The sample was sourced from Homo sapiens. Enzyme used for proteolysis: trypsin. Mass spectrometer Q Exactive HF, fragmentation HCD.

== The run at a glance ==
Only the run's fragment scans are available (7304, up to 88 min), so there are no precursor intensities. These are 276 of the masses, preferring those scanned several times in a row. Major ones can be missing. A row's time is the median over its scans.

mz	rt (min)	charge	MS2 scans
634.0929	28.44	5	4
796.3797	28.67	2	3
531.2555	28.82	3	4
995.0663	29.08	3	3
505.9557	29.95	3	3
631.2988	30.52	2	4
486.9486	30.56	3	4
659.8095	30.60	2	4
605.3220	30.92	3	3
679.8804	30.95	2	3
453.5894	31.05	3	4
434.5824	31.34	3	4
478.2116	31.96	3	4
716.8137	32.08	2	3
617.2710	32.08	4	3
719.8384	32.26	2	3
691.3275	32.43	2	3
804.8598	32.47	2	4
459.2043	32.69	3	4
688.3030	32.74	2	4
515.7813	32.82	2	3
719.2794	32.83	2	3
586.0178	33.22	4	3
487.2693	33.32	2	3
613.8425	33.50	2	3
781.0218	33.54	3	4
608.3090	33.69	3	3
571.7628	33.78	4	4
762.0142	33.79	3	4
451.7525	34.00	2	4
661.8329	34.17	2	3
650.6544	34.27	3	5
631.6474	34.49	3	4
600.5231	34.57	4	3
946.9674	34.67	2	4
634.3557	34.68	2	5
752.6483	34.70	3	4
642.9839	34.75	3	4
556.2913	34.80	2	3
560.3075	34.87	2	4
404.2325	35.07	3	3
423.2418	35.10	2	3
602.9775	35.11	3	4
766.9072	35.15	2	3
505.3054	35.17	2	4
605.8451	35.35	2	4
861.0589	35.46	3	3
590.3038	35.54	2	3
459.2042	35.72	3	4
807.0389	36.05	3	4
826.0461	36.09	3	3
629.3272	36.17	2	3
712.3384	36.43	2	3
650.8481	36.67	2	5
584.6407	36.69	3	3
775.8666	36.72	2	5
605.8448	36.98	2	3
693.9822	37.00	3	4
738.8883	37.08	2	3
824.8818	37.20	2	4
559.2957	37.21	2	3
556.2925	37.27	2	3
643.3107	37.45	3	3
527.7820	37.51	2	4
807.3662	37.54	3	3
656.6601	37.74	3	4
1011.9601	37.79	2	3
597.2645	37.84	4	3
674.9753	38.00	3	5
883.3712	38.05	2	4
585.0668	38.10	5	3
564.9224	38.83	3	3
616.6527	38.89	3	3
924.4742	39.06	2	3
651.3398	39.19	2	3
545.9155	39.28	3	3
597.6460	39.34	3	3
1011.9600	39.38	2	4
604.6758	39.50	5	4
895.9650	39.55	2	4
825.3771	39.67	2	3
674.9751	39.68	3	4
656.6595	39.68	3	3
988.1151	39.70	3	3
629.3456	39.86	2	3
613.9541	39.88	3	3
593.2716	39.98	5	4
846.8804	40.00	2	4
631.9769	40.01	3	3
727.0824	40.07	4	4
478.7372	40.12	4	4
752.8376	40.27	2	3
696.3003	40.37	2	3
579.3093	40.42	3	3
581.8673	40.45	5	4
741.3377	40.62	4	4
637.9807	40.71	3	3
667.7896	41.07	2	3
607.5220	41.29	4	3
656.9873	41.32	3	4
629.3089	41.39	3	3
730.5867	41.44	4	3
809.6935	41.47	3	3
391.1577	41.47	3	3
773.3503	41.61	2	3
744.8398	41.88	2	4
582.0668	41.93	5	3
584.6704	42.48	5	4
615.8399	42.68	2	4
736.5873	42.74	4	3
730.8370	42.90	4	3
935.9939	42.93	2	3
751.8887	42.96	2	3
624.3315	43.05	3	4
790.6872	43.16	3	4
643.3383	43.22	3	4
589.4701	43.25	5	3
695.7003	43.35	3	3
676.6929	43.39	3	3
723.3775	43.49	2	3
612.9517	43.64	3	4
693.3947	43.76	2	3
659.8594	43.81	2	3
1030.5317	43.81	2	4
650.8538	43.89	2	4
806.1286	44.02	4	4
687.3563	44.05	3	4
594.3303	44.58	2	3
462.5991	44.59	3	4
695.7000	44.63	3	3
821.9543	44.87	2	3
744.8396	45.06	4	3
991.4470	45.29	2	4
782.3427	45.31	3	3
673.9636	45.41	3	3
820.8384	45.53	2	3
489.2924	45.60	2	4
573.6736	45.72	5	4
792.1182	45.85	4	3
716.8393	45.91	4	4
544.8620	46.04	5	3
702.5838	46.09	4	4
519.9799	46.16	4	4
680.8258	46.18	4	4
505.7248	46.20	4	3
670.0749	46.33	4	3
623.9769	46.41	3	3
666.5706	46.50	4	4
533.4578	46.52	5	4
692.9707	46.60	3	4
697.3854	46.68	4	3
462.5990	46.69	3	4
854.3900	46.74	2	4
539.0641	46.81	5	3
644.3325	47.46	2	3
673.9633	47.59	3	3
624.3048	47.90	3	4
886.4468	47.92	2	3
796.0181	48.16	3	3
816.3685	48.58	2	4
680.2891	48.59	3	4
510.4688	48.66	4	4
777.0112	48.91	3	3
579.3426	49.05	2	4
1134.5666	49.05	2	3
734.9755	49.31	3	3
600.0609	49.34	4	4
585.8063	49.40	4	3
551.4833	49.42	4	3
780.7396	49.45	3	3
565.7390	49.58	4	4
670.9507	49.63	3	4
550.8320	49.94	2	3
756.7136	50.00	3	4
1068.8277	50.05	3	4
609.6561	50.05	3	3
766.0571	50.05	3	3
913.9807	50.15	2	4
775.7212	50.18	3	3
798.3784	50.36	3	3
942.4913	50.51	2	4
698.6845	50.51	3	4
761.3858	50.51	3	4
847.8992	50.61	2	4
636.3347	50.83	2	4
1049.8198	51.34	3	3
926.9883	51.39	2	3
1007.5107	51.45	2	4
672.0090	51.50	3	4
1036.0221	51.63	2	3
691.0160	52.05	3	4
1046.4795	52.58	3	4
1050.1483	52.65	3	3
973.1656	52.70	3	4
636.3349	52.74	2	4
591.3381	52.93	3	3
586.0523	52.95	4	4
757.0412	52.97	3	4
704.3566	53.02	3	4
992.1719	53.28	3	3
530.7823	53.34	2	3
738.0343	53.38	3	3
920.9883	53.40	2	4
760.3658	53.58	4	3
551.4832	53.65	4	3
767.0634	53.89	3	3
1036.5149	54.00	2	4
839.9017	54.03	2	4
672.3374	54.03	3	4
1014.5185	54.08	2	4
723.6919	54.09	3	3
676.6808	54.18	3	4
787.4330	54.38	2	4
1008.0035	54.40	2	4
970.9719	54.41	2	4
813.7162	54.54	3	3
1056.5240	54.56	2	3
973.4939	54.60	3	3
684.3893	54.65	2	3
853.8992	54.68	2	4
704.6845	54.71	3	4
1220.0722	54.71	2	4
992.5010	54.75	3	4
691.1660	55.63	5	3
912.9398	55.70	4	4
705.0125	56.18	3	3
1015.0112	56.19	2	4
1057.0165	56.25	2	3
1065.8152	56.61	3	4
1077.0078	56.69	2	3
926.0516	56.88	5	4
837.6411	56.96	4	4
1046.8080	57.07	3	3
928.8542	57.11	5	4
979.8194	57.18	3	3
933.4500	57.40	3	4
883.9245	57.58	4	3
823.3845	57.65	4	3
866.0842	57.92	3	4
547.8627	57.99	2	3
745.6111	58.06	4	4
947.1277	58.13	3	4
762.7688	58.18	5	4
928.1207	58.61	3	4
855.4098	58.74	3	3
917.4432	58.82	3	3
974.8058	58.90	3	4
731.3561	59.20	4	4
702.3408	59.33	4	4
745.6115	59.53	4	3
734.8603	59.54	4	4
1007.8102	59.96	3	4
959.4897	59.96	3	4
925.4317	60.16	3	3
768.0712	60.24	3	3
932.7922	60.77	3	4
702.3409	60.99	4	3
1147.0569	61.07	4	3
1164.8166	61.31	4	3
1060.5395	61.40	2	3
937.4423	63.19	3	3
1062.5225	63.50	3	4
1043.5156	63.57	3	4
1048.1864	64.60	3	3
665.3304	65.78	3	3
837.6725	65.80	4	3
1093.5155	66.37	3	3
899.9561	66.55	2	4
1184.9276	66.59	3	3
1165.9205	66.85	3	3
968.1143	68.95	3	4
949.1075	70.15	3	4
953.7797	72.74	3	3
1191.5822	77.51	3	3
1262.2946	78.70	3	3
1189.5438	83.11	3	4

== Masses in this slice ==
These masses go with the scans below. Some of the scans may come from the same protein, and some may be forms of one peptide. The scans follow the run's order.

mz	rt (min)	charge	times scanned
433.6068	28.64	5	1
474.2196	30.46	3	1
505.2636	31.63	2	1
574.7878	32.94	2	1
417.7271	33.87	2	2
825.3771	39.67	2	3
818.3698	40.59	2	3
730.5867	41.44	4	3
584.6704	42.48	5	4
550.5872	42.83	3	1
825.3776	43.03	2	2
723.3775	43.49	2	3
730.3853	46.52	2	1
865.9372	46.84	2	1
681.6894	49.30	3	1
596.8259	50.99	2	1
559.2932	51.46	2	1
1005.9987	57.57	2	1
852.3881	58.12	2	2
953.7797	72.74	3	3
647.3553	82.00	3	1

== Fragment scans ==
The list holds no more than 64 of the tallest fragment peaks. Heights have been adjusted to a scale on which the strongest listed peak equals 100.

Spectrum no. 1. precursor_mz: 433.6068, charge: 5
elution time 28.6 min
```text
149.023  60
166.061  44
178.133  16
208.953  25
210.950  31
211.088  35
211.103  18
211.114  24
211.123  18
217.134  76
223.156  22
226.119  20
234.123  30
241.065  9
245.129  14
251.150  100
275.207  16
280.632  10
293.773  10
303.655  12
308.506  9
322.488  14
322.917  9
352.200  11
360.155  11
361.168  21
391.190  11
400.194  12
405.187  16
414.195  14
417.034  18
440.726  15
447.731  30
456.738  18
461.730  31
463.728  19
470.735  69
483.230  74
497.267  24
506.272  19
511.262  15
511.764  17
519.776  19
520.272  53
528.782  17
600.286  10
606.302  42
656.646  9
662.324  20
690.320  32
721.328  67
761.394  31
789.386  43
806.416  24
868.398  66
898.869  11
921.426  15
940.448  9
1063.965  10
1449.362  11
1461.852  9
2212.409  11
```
Best candidate: IHTGDRPYVC(+57.02)PFDGC(+57.02)NKK [99%]
Source protein: Transcriptional repressor protein YY1 (YY1, P25490)
Fragment matches: internal-PF-CO 217.13; a2 223.16; internal-PF 245.13; b2 251.15; y2 275.21; y5 2+ 303.66; y8 3+ 322.49; b3 352.20; internal-PFD 360.16; y6 2+ 361.17; b8-H2O 2+ 461.73; b8 2+ 470.74; y8 2+ 483.23; b9-H2O 2+ 511.26; b9-H2O 2+ M+1 511.76; b9 2+ 520.27; b10 2+ 600.29; y5 606.30; y6 721.33; y7 868.40

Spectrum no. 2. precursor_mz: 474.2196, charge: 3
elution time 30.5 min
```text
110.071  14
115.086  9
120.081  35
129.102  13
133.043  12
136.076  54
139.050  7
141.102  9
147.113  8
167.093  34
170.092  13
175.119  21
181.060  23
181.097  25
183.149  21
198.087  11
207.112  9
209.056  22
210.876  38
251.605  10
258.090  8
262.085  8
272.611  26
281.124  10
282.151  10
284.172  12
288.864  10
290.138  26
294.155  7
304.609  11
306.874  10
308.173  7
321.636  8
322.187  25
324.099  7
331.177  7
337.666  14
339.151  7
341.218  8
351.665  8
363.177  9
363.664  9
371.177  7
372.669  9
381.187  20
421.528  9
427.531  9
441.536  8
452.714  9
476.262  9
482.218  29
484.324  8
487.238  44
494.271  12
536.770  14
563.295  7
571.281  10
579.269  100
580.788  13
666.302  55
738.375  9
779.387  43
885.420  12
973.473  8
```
Best candidate: NM(+15.99)SVH(+57.02)LSPC(+57.02)FR [90%]
Source protein: Small ribosomal subunit protein uS17 (RPS11, P62280)
Fragment matches: imm(H) 110.07; imm(F) 120.08; imm(C(cam)) 133.04; y1 175.12; b2-CH4SO 198.09; internal-PC(+57.02) 258.09; b2 262.09; y4 2+ 290.14; internal-VH(+57.02) 294.16; internal-H(+57.02)L 308.17; b5 2+ 321.64; y2 322.19; y6-H2O 2+ 381.19; y3 482.22; y7 2+ 487.24; internal-SVH(+57.02)L 494.27; y8 2+ 536.77; y9-H2O 2+ 571.28; y4 579.27; y5 666.30; y6 779.39; y7 973.47

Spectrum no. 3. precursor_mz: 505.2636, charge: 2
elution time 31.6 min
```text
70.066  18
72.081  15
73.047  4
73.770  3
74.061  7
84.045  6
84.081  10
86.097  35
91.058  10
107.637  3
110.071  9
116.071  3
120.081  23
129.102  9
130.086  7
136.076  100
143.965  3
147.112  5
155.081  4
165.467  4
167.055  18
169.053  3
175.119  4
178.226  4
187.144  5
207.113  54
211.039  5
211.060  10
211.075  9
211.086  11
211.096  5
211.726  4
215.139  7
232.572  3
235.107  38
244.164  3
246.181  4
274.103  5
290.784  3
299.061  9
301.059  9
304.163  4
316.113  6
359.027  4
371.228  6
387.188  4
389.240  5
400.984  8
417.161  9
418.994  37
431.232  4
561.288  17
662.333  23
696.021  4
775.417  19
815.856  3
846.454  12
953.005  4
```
Best candidate: YALTGDE(+14.02)VK [90%]
Source protein: Small ribosomal subunit protein eS4, X isoform (RPS4X, P62701) (or a close relative)
Fragment matches: imm(V) 72.08; imm(T) 74.06; imm(K-NH3) 84.08; imm(L/I) 86.10; y1-H2O 129.10; y1-NH3 130.09; imm(Y) 136.08; y1 147.11; internal-LT-CO 187.14; a2 207.11; internal-LT 215.14; b2 235.11; y2 246.18; internal-TGD 274.10; internal-GDE(+14.02) 316.11; y3-H2O 371.23; internal-LTGD 387.19; y3 389.24; internal-TGDE(+14.02) 417.16; b4-H2O 431.23; y5 561.29; y6 662.33; y7 775.42; y8 846.45

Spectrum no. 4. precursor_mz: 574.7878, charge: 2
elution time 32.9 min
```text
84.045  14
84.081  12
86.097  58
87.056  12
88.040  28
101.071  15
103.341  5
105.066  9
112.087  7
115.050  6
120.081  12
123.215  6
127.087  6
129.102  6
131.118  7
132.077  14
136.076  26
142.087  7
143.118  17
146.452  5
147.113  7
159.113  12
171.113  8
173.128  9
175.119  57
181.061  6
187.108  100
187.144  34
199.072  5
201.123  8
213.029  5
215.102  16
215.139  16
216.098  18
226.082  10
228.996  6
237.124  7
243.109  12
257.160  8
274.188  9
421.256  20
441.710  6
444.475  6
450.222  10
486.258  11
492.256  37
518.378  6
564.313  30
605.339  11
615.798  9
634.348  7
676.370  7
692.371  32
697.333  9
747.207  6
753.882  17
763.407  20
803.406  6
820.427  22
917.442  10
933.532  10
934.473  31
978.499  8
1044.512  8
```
Best candidate: DVNQQE(+14.02)FVR [90%]
Source protein: Small ribosomal subunit protein eS19 (RPS19, P39019)
Fragment matches: imm(Q-NH3) 84.05; imm(N) 87.06; a1 88.04; imm(Q) 101.07; imm(R-NH3) 112.09; imm(F) 120.08; y1 175.12; a2 187.11; b2 215.10; y2-NH3 257.16; y2 274.19; y3 421.26; y4 564.31; y5 692.37; y6-NH3 803.41; y6 820.43; y7-NH3 917.44; y7 934.47

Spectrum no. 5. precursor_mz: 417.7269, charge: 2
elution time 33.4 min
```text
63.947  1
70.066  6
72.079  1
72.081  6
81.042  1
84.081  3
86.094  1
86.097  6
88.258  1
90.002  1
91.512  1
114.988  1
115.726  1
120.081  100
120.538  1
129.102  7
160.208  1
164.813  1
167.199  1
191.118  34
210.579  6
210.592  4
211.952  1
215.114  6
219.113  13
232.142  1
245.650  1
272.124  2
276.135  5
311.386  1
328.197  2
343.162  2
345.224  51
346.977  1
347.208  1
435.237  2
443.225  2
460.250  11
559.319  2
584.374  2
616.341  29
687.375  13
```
Best candidate: no confident match

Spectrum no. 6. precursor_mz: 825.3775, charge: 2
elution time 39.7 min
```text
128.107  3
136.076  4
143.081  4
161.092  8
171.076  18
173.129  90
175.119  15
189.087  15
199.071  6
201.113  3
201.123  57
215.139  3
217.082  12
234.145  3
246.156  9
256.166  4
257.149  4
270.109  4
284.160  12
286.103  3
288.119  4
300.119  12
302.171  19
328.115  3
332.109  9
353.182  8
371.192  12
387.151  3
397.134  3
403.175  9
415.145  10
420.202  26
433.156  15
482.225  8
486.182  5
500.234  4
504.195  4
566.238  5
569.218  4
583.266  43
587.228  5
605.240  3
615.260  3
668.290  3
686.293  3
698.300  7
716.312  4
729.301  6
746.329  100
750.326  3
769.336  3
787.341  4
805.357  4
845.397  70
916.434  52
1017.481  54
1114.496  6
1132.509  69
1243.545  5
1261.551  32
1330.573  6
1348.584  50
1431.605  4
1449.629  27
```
Best candidate: unknown

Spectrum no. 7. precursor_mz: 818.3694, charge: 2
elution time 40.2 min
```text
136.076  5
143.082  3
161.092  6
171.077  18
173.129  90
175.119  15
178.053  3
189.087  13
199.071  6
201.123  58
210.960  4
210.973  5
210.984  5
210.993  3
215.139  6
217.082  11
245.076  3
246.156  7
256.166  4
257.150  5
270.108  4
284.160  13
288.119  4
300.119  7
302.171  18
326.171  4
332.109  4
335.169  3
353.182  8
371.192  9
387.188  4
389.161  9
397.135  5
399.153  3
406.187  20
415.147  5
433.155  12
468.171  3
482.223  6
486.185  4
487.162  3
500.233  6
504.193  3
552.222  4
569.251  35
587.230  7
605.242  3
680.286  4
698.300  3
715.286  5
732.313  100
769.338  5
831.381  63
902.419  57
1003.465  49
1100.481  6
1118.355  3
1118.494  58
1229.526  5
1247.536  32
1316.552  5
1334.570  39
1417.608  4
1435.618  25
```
Best candidate: unidentified

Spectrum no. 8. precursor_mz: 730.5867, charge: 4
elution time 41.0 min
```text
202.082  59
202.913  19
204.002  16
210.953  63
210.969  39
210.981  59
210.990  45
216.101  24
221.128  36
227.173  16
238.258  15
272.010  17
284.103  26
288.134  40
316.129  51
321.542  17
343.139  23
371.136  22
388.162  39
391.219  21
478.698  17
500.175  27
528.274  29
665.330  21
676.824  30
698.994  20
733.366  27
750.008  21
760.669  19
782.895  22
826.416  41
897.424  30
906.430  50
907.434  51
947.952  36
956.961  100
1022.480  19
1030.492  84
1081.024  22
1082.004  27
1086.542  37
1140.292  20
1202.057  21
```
Best candidate: SNWEAGNTFTC(+57.02)SVLHEGLHNHHTE(+14.02)K [85%]
Fragment matches: b2 202.08; internal-WE-CO 288.13; internal-WE 316.13; b3-NH3 371.14; b3 388.16; y3 391.22; b4-NH3 500.18; y4 528.27; y5 665.33; y11 2+ 676.82; y12 2+ 733.37; y13 2+ 782.90; y14 2+ 826.42; y15-H2O 2+ 897.42; y15 2+ 906.43; y16-H2O 2+ 947.95; y16 2+ 956.96; y17 2+ 1030.49; y18 2+ 1081.02; y9 1086.54; y21 2+ 1202.06

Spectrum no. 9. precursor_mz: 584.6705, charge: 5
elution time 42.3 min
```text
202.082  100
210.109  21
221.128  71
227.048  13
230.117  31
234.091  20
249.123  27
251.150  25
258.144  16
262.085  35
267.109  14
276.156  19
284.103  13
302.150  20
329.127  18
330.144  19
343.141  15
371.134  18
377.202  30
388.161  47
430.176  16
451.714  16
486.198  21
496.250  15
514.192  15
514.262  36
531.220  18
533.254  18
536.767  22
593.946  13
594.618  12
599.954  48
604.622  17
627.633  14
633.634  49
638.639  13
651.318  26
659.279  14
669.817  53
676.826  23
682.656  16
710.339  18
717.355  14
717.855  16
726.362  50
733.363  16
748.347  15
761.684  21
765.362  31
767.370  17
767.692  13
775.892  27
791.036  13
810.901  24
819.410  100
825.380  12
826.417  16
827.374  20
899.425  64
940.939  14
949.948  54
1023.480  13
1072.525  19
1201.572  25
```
Best candidate: SNWE(+14.02)AGNTFTC(+57.02)SVLHEGLHNHHTEK [90%]
Fragment matches: b2 202.08; internal-TC(+57.02)-CO 234.09; y4-NH3 2+ 249.12; internal-LH 251.15; y2-H2O 258.14; internal-TC(+57.02) 262.09; internal-HE 267.11; y2 276.16; internal-WE(+14.02)-CO 302.15; internal-WE(+14.02) 330.14; b3-NH3 371.13; y3 377.20; b3 388.16; y7 2+ 451.71; y4-H2O 496.25; b4-NH3 514.19; y4 514.26; b4 531.22; y9 2+ 536.77; y15 3+ 599.95; y16 3+ 633.63; y5 651.32; b6 659.28; y11 2+ 669.82; y17 3+ 682.66; y12-H2O 2+ 717.36; y12-H2O 2+ M+1 717.86; y12 2+ 726.36; y6 765.36; y13 2+ 775.89; y14-NH3 2+ 810.90; y14 2+ 819.41; y15 2+ 899.43; y16-H2O 2+ 940.94; y16 2+ 949.95; y17 2+ 1023.48; y9 1072.53; y10 1201.57

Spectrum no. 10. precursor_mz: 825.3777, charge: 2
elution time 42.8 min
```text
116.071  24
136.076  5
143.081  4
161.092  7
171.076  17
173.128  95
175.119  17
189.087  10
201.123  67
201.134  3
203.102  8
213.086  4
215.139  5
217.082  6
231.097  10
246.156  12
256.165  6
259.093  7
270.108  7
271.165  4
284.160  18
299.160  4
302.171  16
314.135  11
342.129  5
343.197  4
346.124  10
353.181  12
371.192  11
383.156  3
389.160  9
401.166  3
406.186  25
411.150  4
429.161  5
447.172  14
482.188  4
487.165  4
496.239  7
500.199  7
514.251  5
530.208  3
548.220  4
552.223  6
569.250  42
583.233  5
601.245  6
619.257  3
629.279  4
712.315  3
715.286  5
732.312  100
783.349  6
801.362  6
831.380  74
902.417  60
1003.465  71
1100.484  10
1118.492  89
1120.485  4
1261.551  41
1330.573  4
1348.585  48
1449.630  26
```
Best candidate: no peptide assigned

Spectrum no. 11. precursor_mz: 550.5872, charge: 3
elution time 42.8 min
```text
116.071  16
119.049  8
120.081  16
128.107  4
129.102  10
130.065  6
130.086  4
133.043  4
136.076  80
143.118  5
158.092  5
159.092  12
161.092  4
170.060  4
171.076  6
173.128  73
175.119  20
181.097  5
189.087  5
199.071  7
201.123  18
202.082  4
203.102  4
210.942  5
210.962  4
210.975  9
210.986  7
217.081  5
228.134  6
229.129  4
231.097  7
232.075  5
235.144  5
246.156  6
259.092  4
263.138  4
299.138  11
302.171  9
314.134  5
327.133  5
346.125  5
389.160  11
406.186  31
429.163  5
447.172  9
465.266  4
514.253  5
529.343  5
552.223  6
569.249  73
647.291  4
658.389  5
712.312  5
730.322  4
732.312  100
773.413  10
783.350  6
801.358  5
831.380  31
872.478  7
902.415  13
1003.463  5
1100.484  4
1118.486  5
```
Best candidate: none found

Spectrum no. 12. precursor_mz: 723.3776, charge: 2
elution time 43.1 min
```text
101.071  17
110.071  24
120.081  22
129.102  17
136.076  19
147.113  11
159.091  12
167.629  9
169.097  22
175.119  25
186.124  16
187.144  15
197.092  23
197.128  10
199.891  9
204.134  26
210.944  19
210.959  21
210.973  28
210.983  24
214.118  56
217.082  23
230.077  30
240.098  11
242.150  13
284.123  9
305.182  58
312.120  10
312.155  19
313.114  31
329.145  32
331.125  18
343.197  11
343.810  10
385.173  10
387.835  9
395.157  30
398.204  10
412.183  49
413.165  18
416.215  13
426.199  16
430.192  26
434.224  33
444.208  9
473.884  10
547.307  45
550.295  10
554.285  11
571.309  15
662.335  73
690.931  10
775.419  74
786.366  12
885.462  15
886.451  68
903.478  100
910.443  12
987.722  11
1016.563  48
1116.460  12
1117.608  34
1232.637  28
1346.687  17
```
Best candidate: VNDTIQIDLETGK [99%]
Source protein: Small ribosomal subunit protein eS4, X isoform (RPS4X, P62701)
Fragment matches: imm(Q) 101.07; y1-H2O 129.10; y1 147.11; a2 186.12; b2-NH3 197.09; y2 204.13; b2 214.12; internal-DT 217.08; internal-ND 230.08; internal-IQ 242.15; y3 305.18; b3-NH3 312.12; internal-NDT-H2O 313.11; b3 329.15; internal-NDT 331.13; internal-TIQ 343.20; b4-H2O 412.18; b4-NH3 413.17; y4-H2O 416.22; b4 430.19; y4 434.22; internal-NDTI 444.21; y5 547.31; y6 662.34; y7 775.42; y8-H2O 885.46; y8-NH3 886.45; y8 903.48; y9 1016.56; y10 1117.61; y11 1232.64; y12 1346.69

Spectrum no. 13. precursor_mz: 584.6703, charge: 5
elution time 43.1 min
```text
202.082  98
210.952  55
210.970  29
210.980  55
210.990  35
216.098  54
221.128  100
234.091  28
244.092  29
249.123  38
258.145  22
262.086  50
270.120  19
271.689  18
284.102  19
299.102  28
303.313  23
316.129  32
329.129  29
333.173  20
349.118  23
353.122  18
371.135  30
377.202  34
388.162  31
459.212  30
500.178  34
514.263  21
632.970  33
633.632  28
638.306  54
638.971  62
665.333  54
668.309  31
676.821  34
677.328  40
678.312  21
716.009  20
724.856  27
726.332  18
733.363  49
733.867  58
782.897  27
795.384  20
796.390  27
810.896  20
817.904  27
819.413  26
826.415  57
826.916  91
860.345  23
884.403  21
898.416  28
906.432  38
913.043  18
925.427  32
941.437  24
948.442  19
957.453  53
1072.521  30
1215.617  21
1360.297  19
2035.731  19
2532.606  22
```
Best candidate: unknown

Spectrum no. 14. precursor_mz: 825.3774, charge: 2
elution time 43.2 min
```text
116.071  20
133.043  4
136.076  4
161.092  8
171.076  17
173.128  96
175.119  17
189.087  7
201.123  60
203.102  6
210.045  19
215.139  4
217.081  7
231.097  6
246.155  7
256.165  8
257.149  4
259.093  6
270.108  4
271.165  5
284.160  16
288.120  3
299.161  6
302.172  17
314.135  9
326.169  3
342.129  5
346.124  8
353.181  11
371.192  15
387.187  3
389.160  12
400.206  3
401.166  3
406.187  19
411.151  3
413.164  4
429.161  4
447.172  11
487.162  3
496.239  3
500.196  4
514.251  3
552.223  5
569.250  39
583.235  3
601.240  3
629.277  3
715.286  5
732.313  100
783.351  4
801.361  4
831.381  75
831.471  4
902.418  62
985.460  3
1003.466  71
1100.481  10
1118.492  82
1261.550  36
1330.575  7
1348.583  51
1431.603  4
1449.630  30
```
Best candidate: unassigned

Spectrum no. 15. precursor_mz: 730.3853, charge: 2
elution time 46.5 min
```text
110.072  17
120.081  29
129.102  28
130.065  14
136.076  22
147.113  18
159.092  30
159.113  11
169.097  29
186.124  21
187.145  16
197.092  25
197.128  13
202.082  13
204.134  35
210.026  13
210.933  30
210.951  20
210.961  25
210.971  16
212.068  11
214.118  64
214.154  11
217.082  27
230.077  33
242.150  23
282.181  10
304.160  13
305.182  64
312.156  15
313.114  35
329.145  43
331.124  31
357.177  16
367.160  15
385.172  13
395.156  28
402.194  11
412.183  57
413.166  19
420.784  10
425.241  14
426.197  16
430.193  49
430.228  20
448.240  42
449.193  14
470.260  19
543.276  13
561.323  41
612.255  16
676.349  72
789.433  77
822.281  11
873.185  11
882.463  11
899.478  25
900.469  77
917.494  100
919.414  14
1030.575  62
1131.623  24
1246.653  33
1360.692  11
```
Against scan 12, this peptide measures about 14.02 Da heavier. Recurring here: scan 12's b2, b3, b4, y1, y2 and y3. Shifted by that mass: that scan's y4 to 448.24, y5 to 561.32, y6 to 676.35, y7 to 789.43, y8 to 917.49.
Best candidate: VNDTIQIDLE(+14.02)TGK [90%]
Source protein: Small ribosomal subunit protein eS4, X isoform (RPS4X, P62701)
Fragment matches: y1-H2O 129.10; y1 147.11; a2 186.12; b2-NH3 197.09; internal-ND-CO 202.08; y2 204.13; b2 214.12; internal-IQ-CO 214.15; internal-DT 217.08; internal-ND 230.08; internal-IQ 242.15; y3 305.18; internal-NDT-H2O 313.11; b3 329.15; internal-NDT 331.12; internal-QID 357.18; b4-H2O 412.18; b4-NH3 413.17; b4 430.19; y4-H2O 430.23; y4 448.24; internal-IQID 470.26; b5 543.28; y5 561.32; y6 676.35; y7 789.43; y8-H2O 899.48; y8-NH3 900.47; y8 917.49; y9 1030.58; y10 1131.62; y11 1246.65; y12 1360.69

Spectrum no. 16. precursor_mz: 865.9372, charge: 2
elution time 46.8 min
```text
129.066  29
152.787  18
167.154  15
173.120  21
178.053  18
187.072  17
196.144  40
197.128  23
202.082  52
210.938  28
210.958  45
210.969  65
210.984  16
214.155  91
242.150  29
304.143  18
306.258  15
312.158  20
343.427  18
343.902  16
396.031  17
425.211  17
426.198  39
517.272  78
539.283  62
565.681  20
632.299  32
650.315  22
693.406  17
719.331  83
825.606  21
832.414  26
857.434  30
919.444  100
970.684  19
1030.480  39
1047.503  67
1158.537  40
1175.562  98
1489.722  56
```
Best candidate: QISNLQQSISDAE(+14.02)QR [85%]
Source protein: Keratin, type II cytoskeletal 1 (KRT1, P04264) (or a close relative), a common contaminant
Fragment matches: internal-DA 187.07; internal-SN 202.08; a2 214.16; b2 242.15; b3-NH3 312.16; b4-H2O 425.21; b4-NH3 426.20; y4 517.27; b5-NH3 539.28; y5 632.30; y6 719.33; y7 832.41; y8 919.44; y9-NH3 1030.48; y9 1047.50; y10-NH3 1158.54; y10 1175.56; y13 1489.72

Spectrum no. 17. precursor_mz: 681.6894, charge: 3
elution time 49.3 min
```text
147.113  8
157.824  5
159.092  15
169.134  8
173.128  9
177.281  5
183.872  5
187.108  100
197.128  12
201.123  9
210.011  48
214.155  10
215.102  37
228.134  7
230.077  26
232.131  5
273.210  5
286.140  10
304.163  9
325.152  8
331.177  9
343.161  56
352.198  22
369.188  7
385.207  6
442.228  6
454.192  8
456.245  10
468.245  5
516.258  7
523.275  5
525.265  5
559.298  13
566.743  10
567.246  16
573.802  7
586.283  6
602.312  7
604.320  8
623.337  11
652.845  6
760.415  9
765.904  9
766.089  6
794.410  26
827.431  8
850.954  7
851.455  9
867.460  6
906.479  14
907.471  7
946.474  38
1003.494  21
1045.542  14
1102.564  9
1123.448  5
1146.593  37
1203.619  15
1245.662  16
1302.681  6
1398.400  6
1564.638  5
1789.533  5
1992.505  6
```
Best candidate: DVQIGD(+57.02)IVTVGEC(+57.02)RPLSK [75%]
Source protein: Small ribosomal subunit protein uS17 (RPS11, P62280), if the peptide is right
Fragment matches: y1 147.11; internal-VT-CO 173.13; a2 187.11; internal-VT 201.12; b2 215.10; internal-VQ 228.13; internal-GD(+57.02) 230.08; internal-D(+57.02)I 286.14; b3-H2O 325.15; b3 343.16; internal-D(+57.02)IV 385.21; internal-GD(+57.02)IV 442.23; b4 456.25; y9 2+ 523.28; y10 2+ 573.80; y11 2+ 623.34; y6 760.42; y13 2+ 765.90; y14 2+ 794.41; y15 2+ 850.95; y15 2+ M+1 851.46; y16-NH3 2+ 906.48; y8 946.47; y9 1045.54; y10 1146.59; y11 1245.66

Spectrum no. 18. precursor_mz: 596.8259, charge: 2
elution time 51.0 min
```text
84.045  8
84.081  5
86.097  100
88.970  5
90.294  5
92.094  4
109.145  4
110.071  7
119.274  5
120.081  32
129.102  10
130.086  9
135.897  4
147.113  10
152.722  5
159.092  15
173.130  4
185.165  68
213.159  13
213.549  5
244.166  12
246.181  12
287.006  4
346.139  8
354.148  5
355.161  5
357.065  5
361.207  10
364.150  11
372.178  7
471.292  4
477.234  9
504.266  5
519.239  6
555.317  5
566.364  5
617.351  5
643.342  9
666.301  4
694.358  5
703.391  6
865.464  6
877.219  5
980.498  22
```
Best candidate: LVDTFLE(+14.02)DVK [85%]
Source protein: Alpha-1-antiproteinase (SERPINA1, P34955, Bos taurus), a common contaminant
Fragment matches: imm(K-NH3) 84.08; imm(L/I) 86.10; imm(F) 120.08; y1-H2O 129.10; y1-NH3 130.09; y1 147.11; a2 185.17; b2 213.16; y2 246.18; internal-DTF-H2O 346.14; y3 361.21; internal-DTF 364.15; internal-LE(+14.02)D 372.18; internal-DTFL 477.23; y4 504.27; y5 617.35; y7 865.46; y8 980.50

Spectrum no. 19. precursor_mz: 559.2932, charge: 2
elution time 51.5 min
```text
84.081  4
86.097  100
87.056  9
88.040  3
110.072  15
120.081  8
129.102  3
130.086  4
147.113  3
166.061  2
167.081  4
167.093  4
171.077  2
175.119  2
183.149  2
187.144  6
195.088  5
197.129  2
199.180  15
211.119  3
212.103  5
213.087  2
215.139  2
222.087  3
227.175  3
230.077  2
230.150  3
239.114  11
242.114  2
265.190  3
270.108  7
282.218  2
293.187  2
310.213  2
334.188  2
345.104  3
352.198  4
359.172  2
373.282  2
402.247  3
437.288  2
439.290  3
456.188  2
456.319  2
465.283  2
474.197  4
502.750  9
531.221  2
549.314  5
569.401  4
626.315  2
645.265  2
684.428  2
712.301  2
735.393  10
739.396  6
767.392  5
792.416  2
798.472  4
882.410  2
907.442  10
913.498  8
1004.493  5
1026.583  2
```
Best candidate: IPD(+57.02)WFLNR [75%]
Source protein: Small ribosomal subunit protein uS13 (RPS18, P62269), if the peptide is right
Fragment matches: imm(L/I) 86.10; imm(N) 87.06; imm(F) 120.08; y1 175.12; a2 183.15; internal-PD(+57.02)-CO 242.11; internal-PD(+57.02) 270.11; y3 402.25; internal-PD(+57.02)W 456.19; y7 2+ 502.75; y4 549.31; y5 735.39; y6 907.44; y7 1004.49

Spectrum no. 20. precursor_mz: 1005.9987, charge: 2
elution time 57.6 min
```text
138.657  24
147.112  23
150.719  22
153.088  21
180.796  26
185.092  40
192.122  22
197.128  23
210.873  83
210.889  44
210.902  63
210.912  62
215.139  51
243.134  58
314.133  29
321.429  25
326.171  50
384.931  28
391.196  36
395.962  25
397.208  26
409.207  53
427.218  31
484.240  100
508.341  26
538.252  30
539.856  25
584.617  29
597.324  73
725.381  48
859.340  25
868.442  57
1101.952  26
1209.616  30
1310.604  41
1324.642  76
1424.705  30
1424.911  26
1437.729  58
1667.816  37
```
Best candidate: ELTTEIDNNIE(+14.02)QISSYK [90%]
Source protein: Keratin, type I cytoskeletal 10 (KRT10, P13645) (or a close relative), a common contaminant
Fragment matches: y1 147.11; a2 215.14; b2 243.13; b3-H2O 326.17; y3 397.21; b4-H2O 427.22; y4 484.24; y5 597.32; y6 725.38; y7 868.44; y10 1209.62; y11 1324.64; y12 1437.73; y14 1667.82

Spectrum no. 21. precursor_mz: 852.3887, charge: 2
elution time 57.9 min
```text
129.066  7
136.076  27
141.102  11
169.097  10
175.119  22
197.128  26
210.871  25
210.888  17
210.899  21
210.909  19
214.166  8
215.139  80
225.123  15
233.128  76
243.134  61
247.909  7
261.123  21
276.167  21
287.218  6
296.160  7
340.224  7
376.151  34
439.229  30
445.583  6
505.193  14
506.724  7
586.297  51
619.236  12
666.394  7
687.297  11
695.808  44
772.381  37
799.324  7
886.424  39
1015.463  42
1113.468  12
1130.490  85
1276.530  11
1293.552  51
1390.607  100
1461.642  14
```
Best candidate: ELAPYDENWFYTR [99%]
Source protein: Small ribosomal subunit protein eS19 (RPS19, P39019)
Fragment matches: imm(Y) 136.08; internal-AP-CO 141.10; internal-AP 169.10; y1 175.12; a2 215.14; b2-H2O 225.12; internal-PY-CO 233.13; b2 243.13; internal-PY 261.12; y2 276.17; b3-H2O 296.16; internal-PYD 376.15; y3 439.23; internal-PYDE 505.19; y4 586.30; internal-PYDEN 619.24; y10-NH3 2+ 687.30; y10 2+ 695.81; y5 772.38; y6 886.42; y7 1015.46; y8-NH3 1113.47; y8 1130.49; y9-NH3 1276.53; y9 1293.55; y10 1390.61; y11 1461.64

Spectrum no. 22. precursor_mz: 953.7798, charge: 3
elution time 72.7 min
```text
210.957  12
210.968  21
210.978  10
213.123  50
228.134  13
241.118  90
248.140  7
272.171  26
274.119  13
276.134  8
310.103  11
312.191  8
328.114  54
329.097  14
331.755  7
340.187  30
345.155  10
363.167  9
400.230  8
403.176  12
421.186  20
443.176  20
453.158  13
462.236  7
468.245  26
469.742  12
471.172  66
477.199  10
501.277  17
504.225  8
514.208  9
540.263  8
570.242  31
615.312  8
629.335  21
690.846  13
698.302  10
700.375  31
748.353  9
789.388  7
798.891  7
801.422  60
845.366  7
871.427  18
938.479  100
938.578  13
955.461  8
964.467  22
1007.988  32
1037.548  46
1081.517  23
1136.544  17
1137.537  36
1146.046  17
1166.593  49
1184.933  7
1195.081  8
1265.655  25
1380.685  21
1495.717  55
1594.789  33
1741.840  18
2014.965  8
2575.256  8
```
Best candidate: DDPE(+14.02)VQFSWFVDDVEVHTAQTQPR [85%]
Fragment matches: internal-PE(+14.02)-CO 213.12; internal-VQ 228.13; internal-PE(+14.02) 241.12; internal-QF-CO 248.14; y2 272.17; internal-SW 274.12; internal-QF 276.13; b3-H2O 310.10; b3 328.11; internal-PE(+14.02)V 340.19; internal-QFS-H2O 345.16; internal-QFS 363.17; y3 400.23; internal-FSW-H2O 403.18; internal-FSW 421.19; a4 443.18; b4-H2O 453.16; internal-VQFS 462.24; internal-PE(+14.02)VQ 468.25; y8 2+ 469.74; b4 471.17; internal-FVDD 477.20; y4 501.28; b5 570.24; internal-PE(+14.02)VQF 615.31; y5 629.34; y12 2+ 690.85; b6 698.30; y6 700.38; y13 2+ 748.35; y14-NH3 2+ 789.39; y7 801.42; b7 845.37; y15 2+ 871.43; y8 938.48; y16-H2O 2+ 955.46; y16 2+ 964.47; y17 2+ 1007.99; y9 1037.55; y18 2+ 1081.52; y19-H2O 2+ 1136.54; y10 1166.59; y20 2+ 1195.08; y11 1265.66; y12 1380.69; y13 1495.72; y14 1594.79; y15 1741.84; y17 2014.97

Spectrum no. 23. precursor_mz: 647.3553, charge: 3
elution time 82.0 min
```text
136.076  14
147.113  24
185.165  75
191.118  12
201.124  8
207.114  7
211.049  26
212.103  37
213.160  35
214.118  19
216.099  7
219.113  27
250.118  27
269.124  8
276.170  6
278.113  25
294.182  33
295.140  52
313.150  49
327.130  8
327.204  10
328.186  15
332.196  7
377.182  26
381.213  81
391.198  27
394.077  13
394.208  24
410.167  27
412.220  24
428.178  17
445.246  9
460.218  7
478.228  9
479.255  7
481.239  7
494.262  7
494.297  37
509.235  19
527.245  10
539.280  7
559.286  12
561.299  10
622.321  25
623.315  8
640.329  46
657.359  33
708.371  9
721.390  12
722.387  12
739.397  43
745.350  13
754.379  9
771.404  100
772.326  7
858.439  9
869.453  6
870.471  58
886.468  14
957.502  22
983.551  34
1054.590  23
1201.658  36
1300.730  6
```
Best candidate: VLDPNTVFALVNYISFK [99%]
Source protein: Alpha-1-antiproteinase (SERPINA1, P34955, Bos taurus), a common contaminant
Fragment matches: imm(Y) 136.08; y1 147.11; a2 185.17; internal-FA-CO 191.12; internal-TV 201.12; internal-PN 212.10; b2 213.16; internal-VN 214.12; internal-NT 216.10; internal-FA 219.11; internal-NY-CO 250.12; y2-H2O 276.17; internal-NY 278.11; y2 294.18; internal-PNT-H2O 295.14; internal-PNT 313.15; internal-DPN 327.13; internal-LVN 327.20; b3 328.19; internal-FAL 332.20; internal-VNY 377.18; y3 381.21; internal-NYI 391.20; internal-PNTV 412.22; internal-DPNT 428.18; internal-NYIS 478.23; y4 494.30; b5 539.28; internal-PNTVF 559.29; b6-H2O 622.32; b6 640.33; y5 657.36; b7-H2O 721.39; b7 739.40; y6-NH3 754.38; y6 771.40; y7 870.47; b8 886.47; b9 957.50; y8 983.55; y9 1054.59; y10 1201.66; y11 1300.73

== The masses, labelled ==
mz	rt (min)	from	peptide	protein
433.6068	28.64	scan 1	IHTGDRPYVC(+57.02)PFDGC(+57.02)NKK	YY1
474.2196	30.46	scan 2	NM(+15.99)SVH(+57.02)LSPC(+57.02)FR	RPS11
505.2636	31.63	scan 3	YALTGDE(+14.02)VK	RPS4X (or a close relative)
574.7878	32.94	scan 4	DVNQQE(+14.02)FVR	RPS19
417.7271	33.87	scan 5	unlabelled	-
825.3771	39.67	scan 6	unlabelled	-
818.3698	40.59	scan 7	unlabelled	-
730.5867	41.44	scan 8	SNWEAGNTFTC(+57.02)SVLHEGLHNHHTE(+14.02)K	-
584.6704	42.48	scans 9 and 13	SNWE(+14.02)AGNTFTC(+57.02)SVLHEGLHNHHTEK	-
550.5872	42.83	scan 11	unlabelled	-
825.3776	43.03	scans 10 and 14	unlabelled	-
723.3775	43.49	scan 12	VNDTIQIDLETGK	RPS4X
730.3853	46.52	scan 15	VNDTIQIDLE(+14.02)TGK	RPS4X
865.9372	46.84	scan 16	QISNLQQSISDAE(+14.02)QR	KRT1 (or a close relative), a contaminant
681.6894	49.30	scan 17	DVQIGD(+57.02)IVTVGEC(+57.02)RPLSK (uncertain)	RPS11, if the peptide is right
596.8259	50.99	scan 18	LVDTFLE(+14.02)DVK	SERPINA1 of Bos taurus, a contaminant
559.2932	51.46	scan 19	IPD(+57.02)WFLNR (uncertain)	RPS18, if the peptide is right
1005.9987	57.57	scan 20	ELTTEIDNNIE(+14.02)QISSYK	KRT10 (or a close relative), a contaminant
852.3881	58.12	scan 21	ELAPYDENWFYTR	RPS19
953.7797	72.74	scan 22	DDPE(+14.02)VQFSWFVDDVEVHTAQTQPR	-
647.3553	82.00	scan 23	VLDPNTVFALVNYISFK	SERPINA1 of Bos taurus, a contaminant

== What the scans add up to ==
- Scans 3, 12 and 15: 2 peptides of Small ribosomal subunit protein eS4, X isoform (RPS4X, P62701). These scans cover residues 54-62 and 156-168 of its 263 residues. 1 of the peptides could also come from a close relative.
- Scans 4 and 21: 2 peptides of Small ribosomal subunit protein eS19 (RPS19, P39019). These scans cover residues 8-16 and 44-56 of its 145 residues.
- Scans 18 and 23: 2 peptides of Alpha-1-antiproteinase (SERPINA1, P34955, Bos taurus), a common contaminant. These scans cover residues 148-157 and 197-213 of its 416 residues.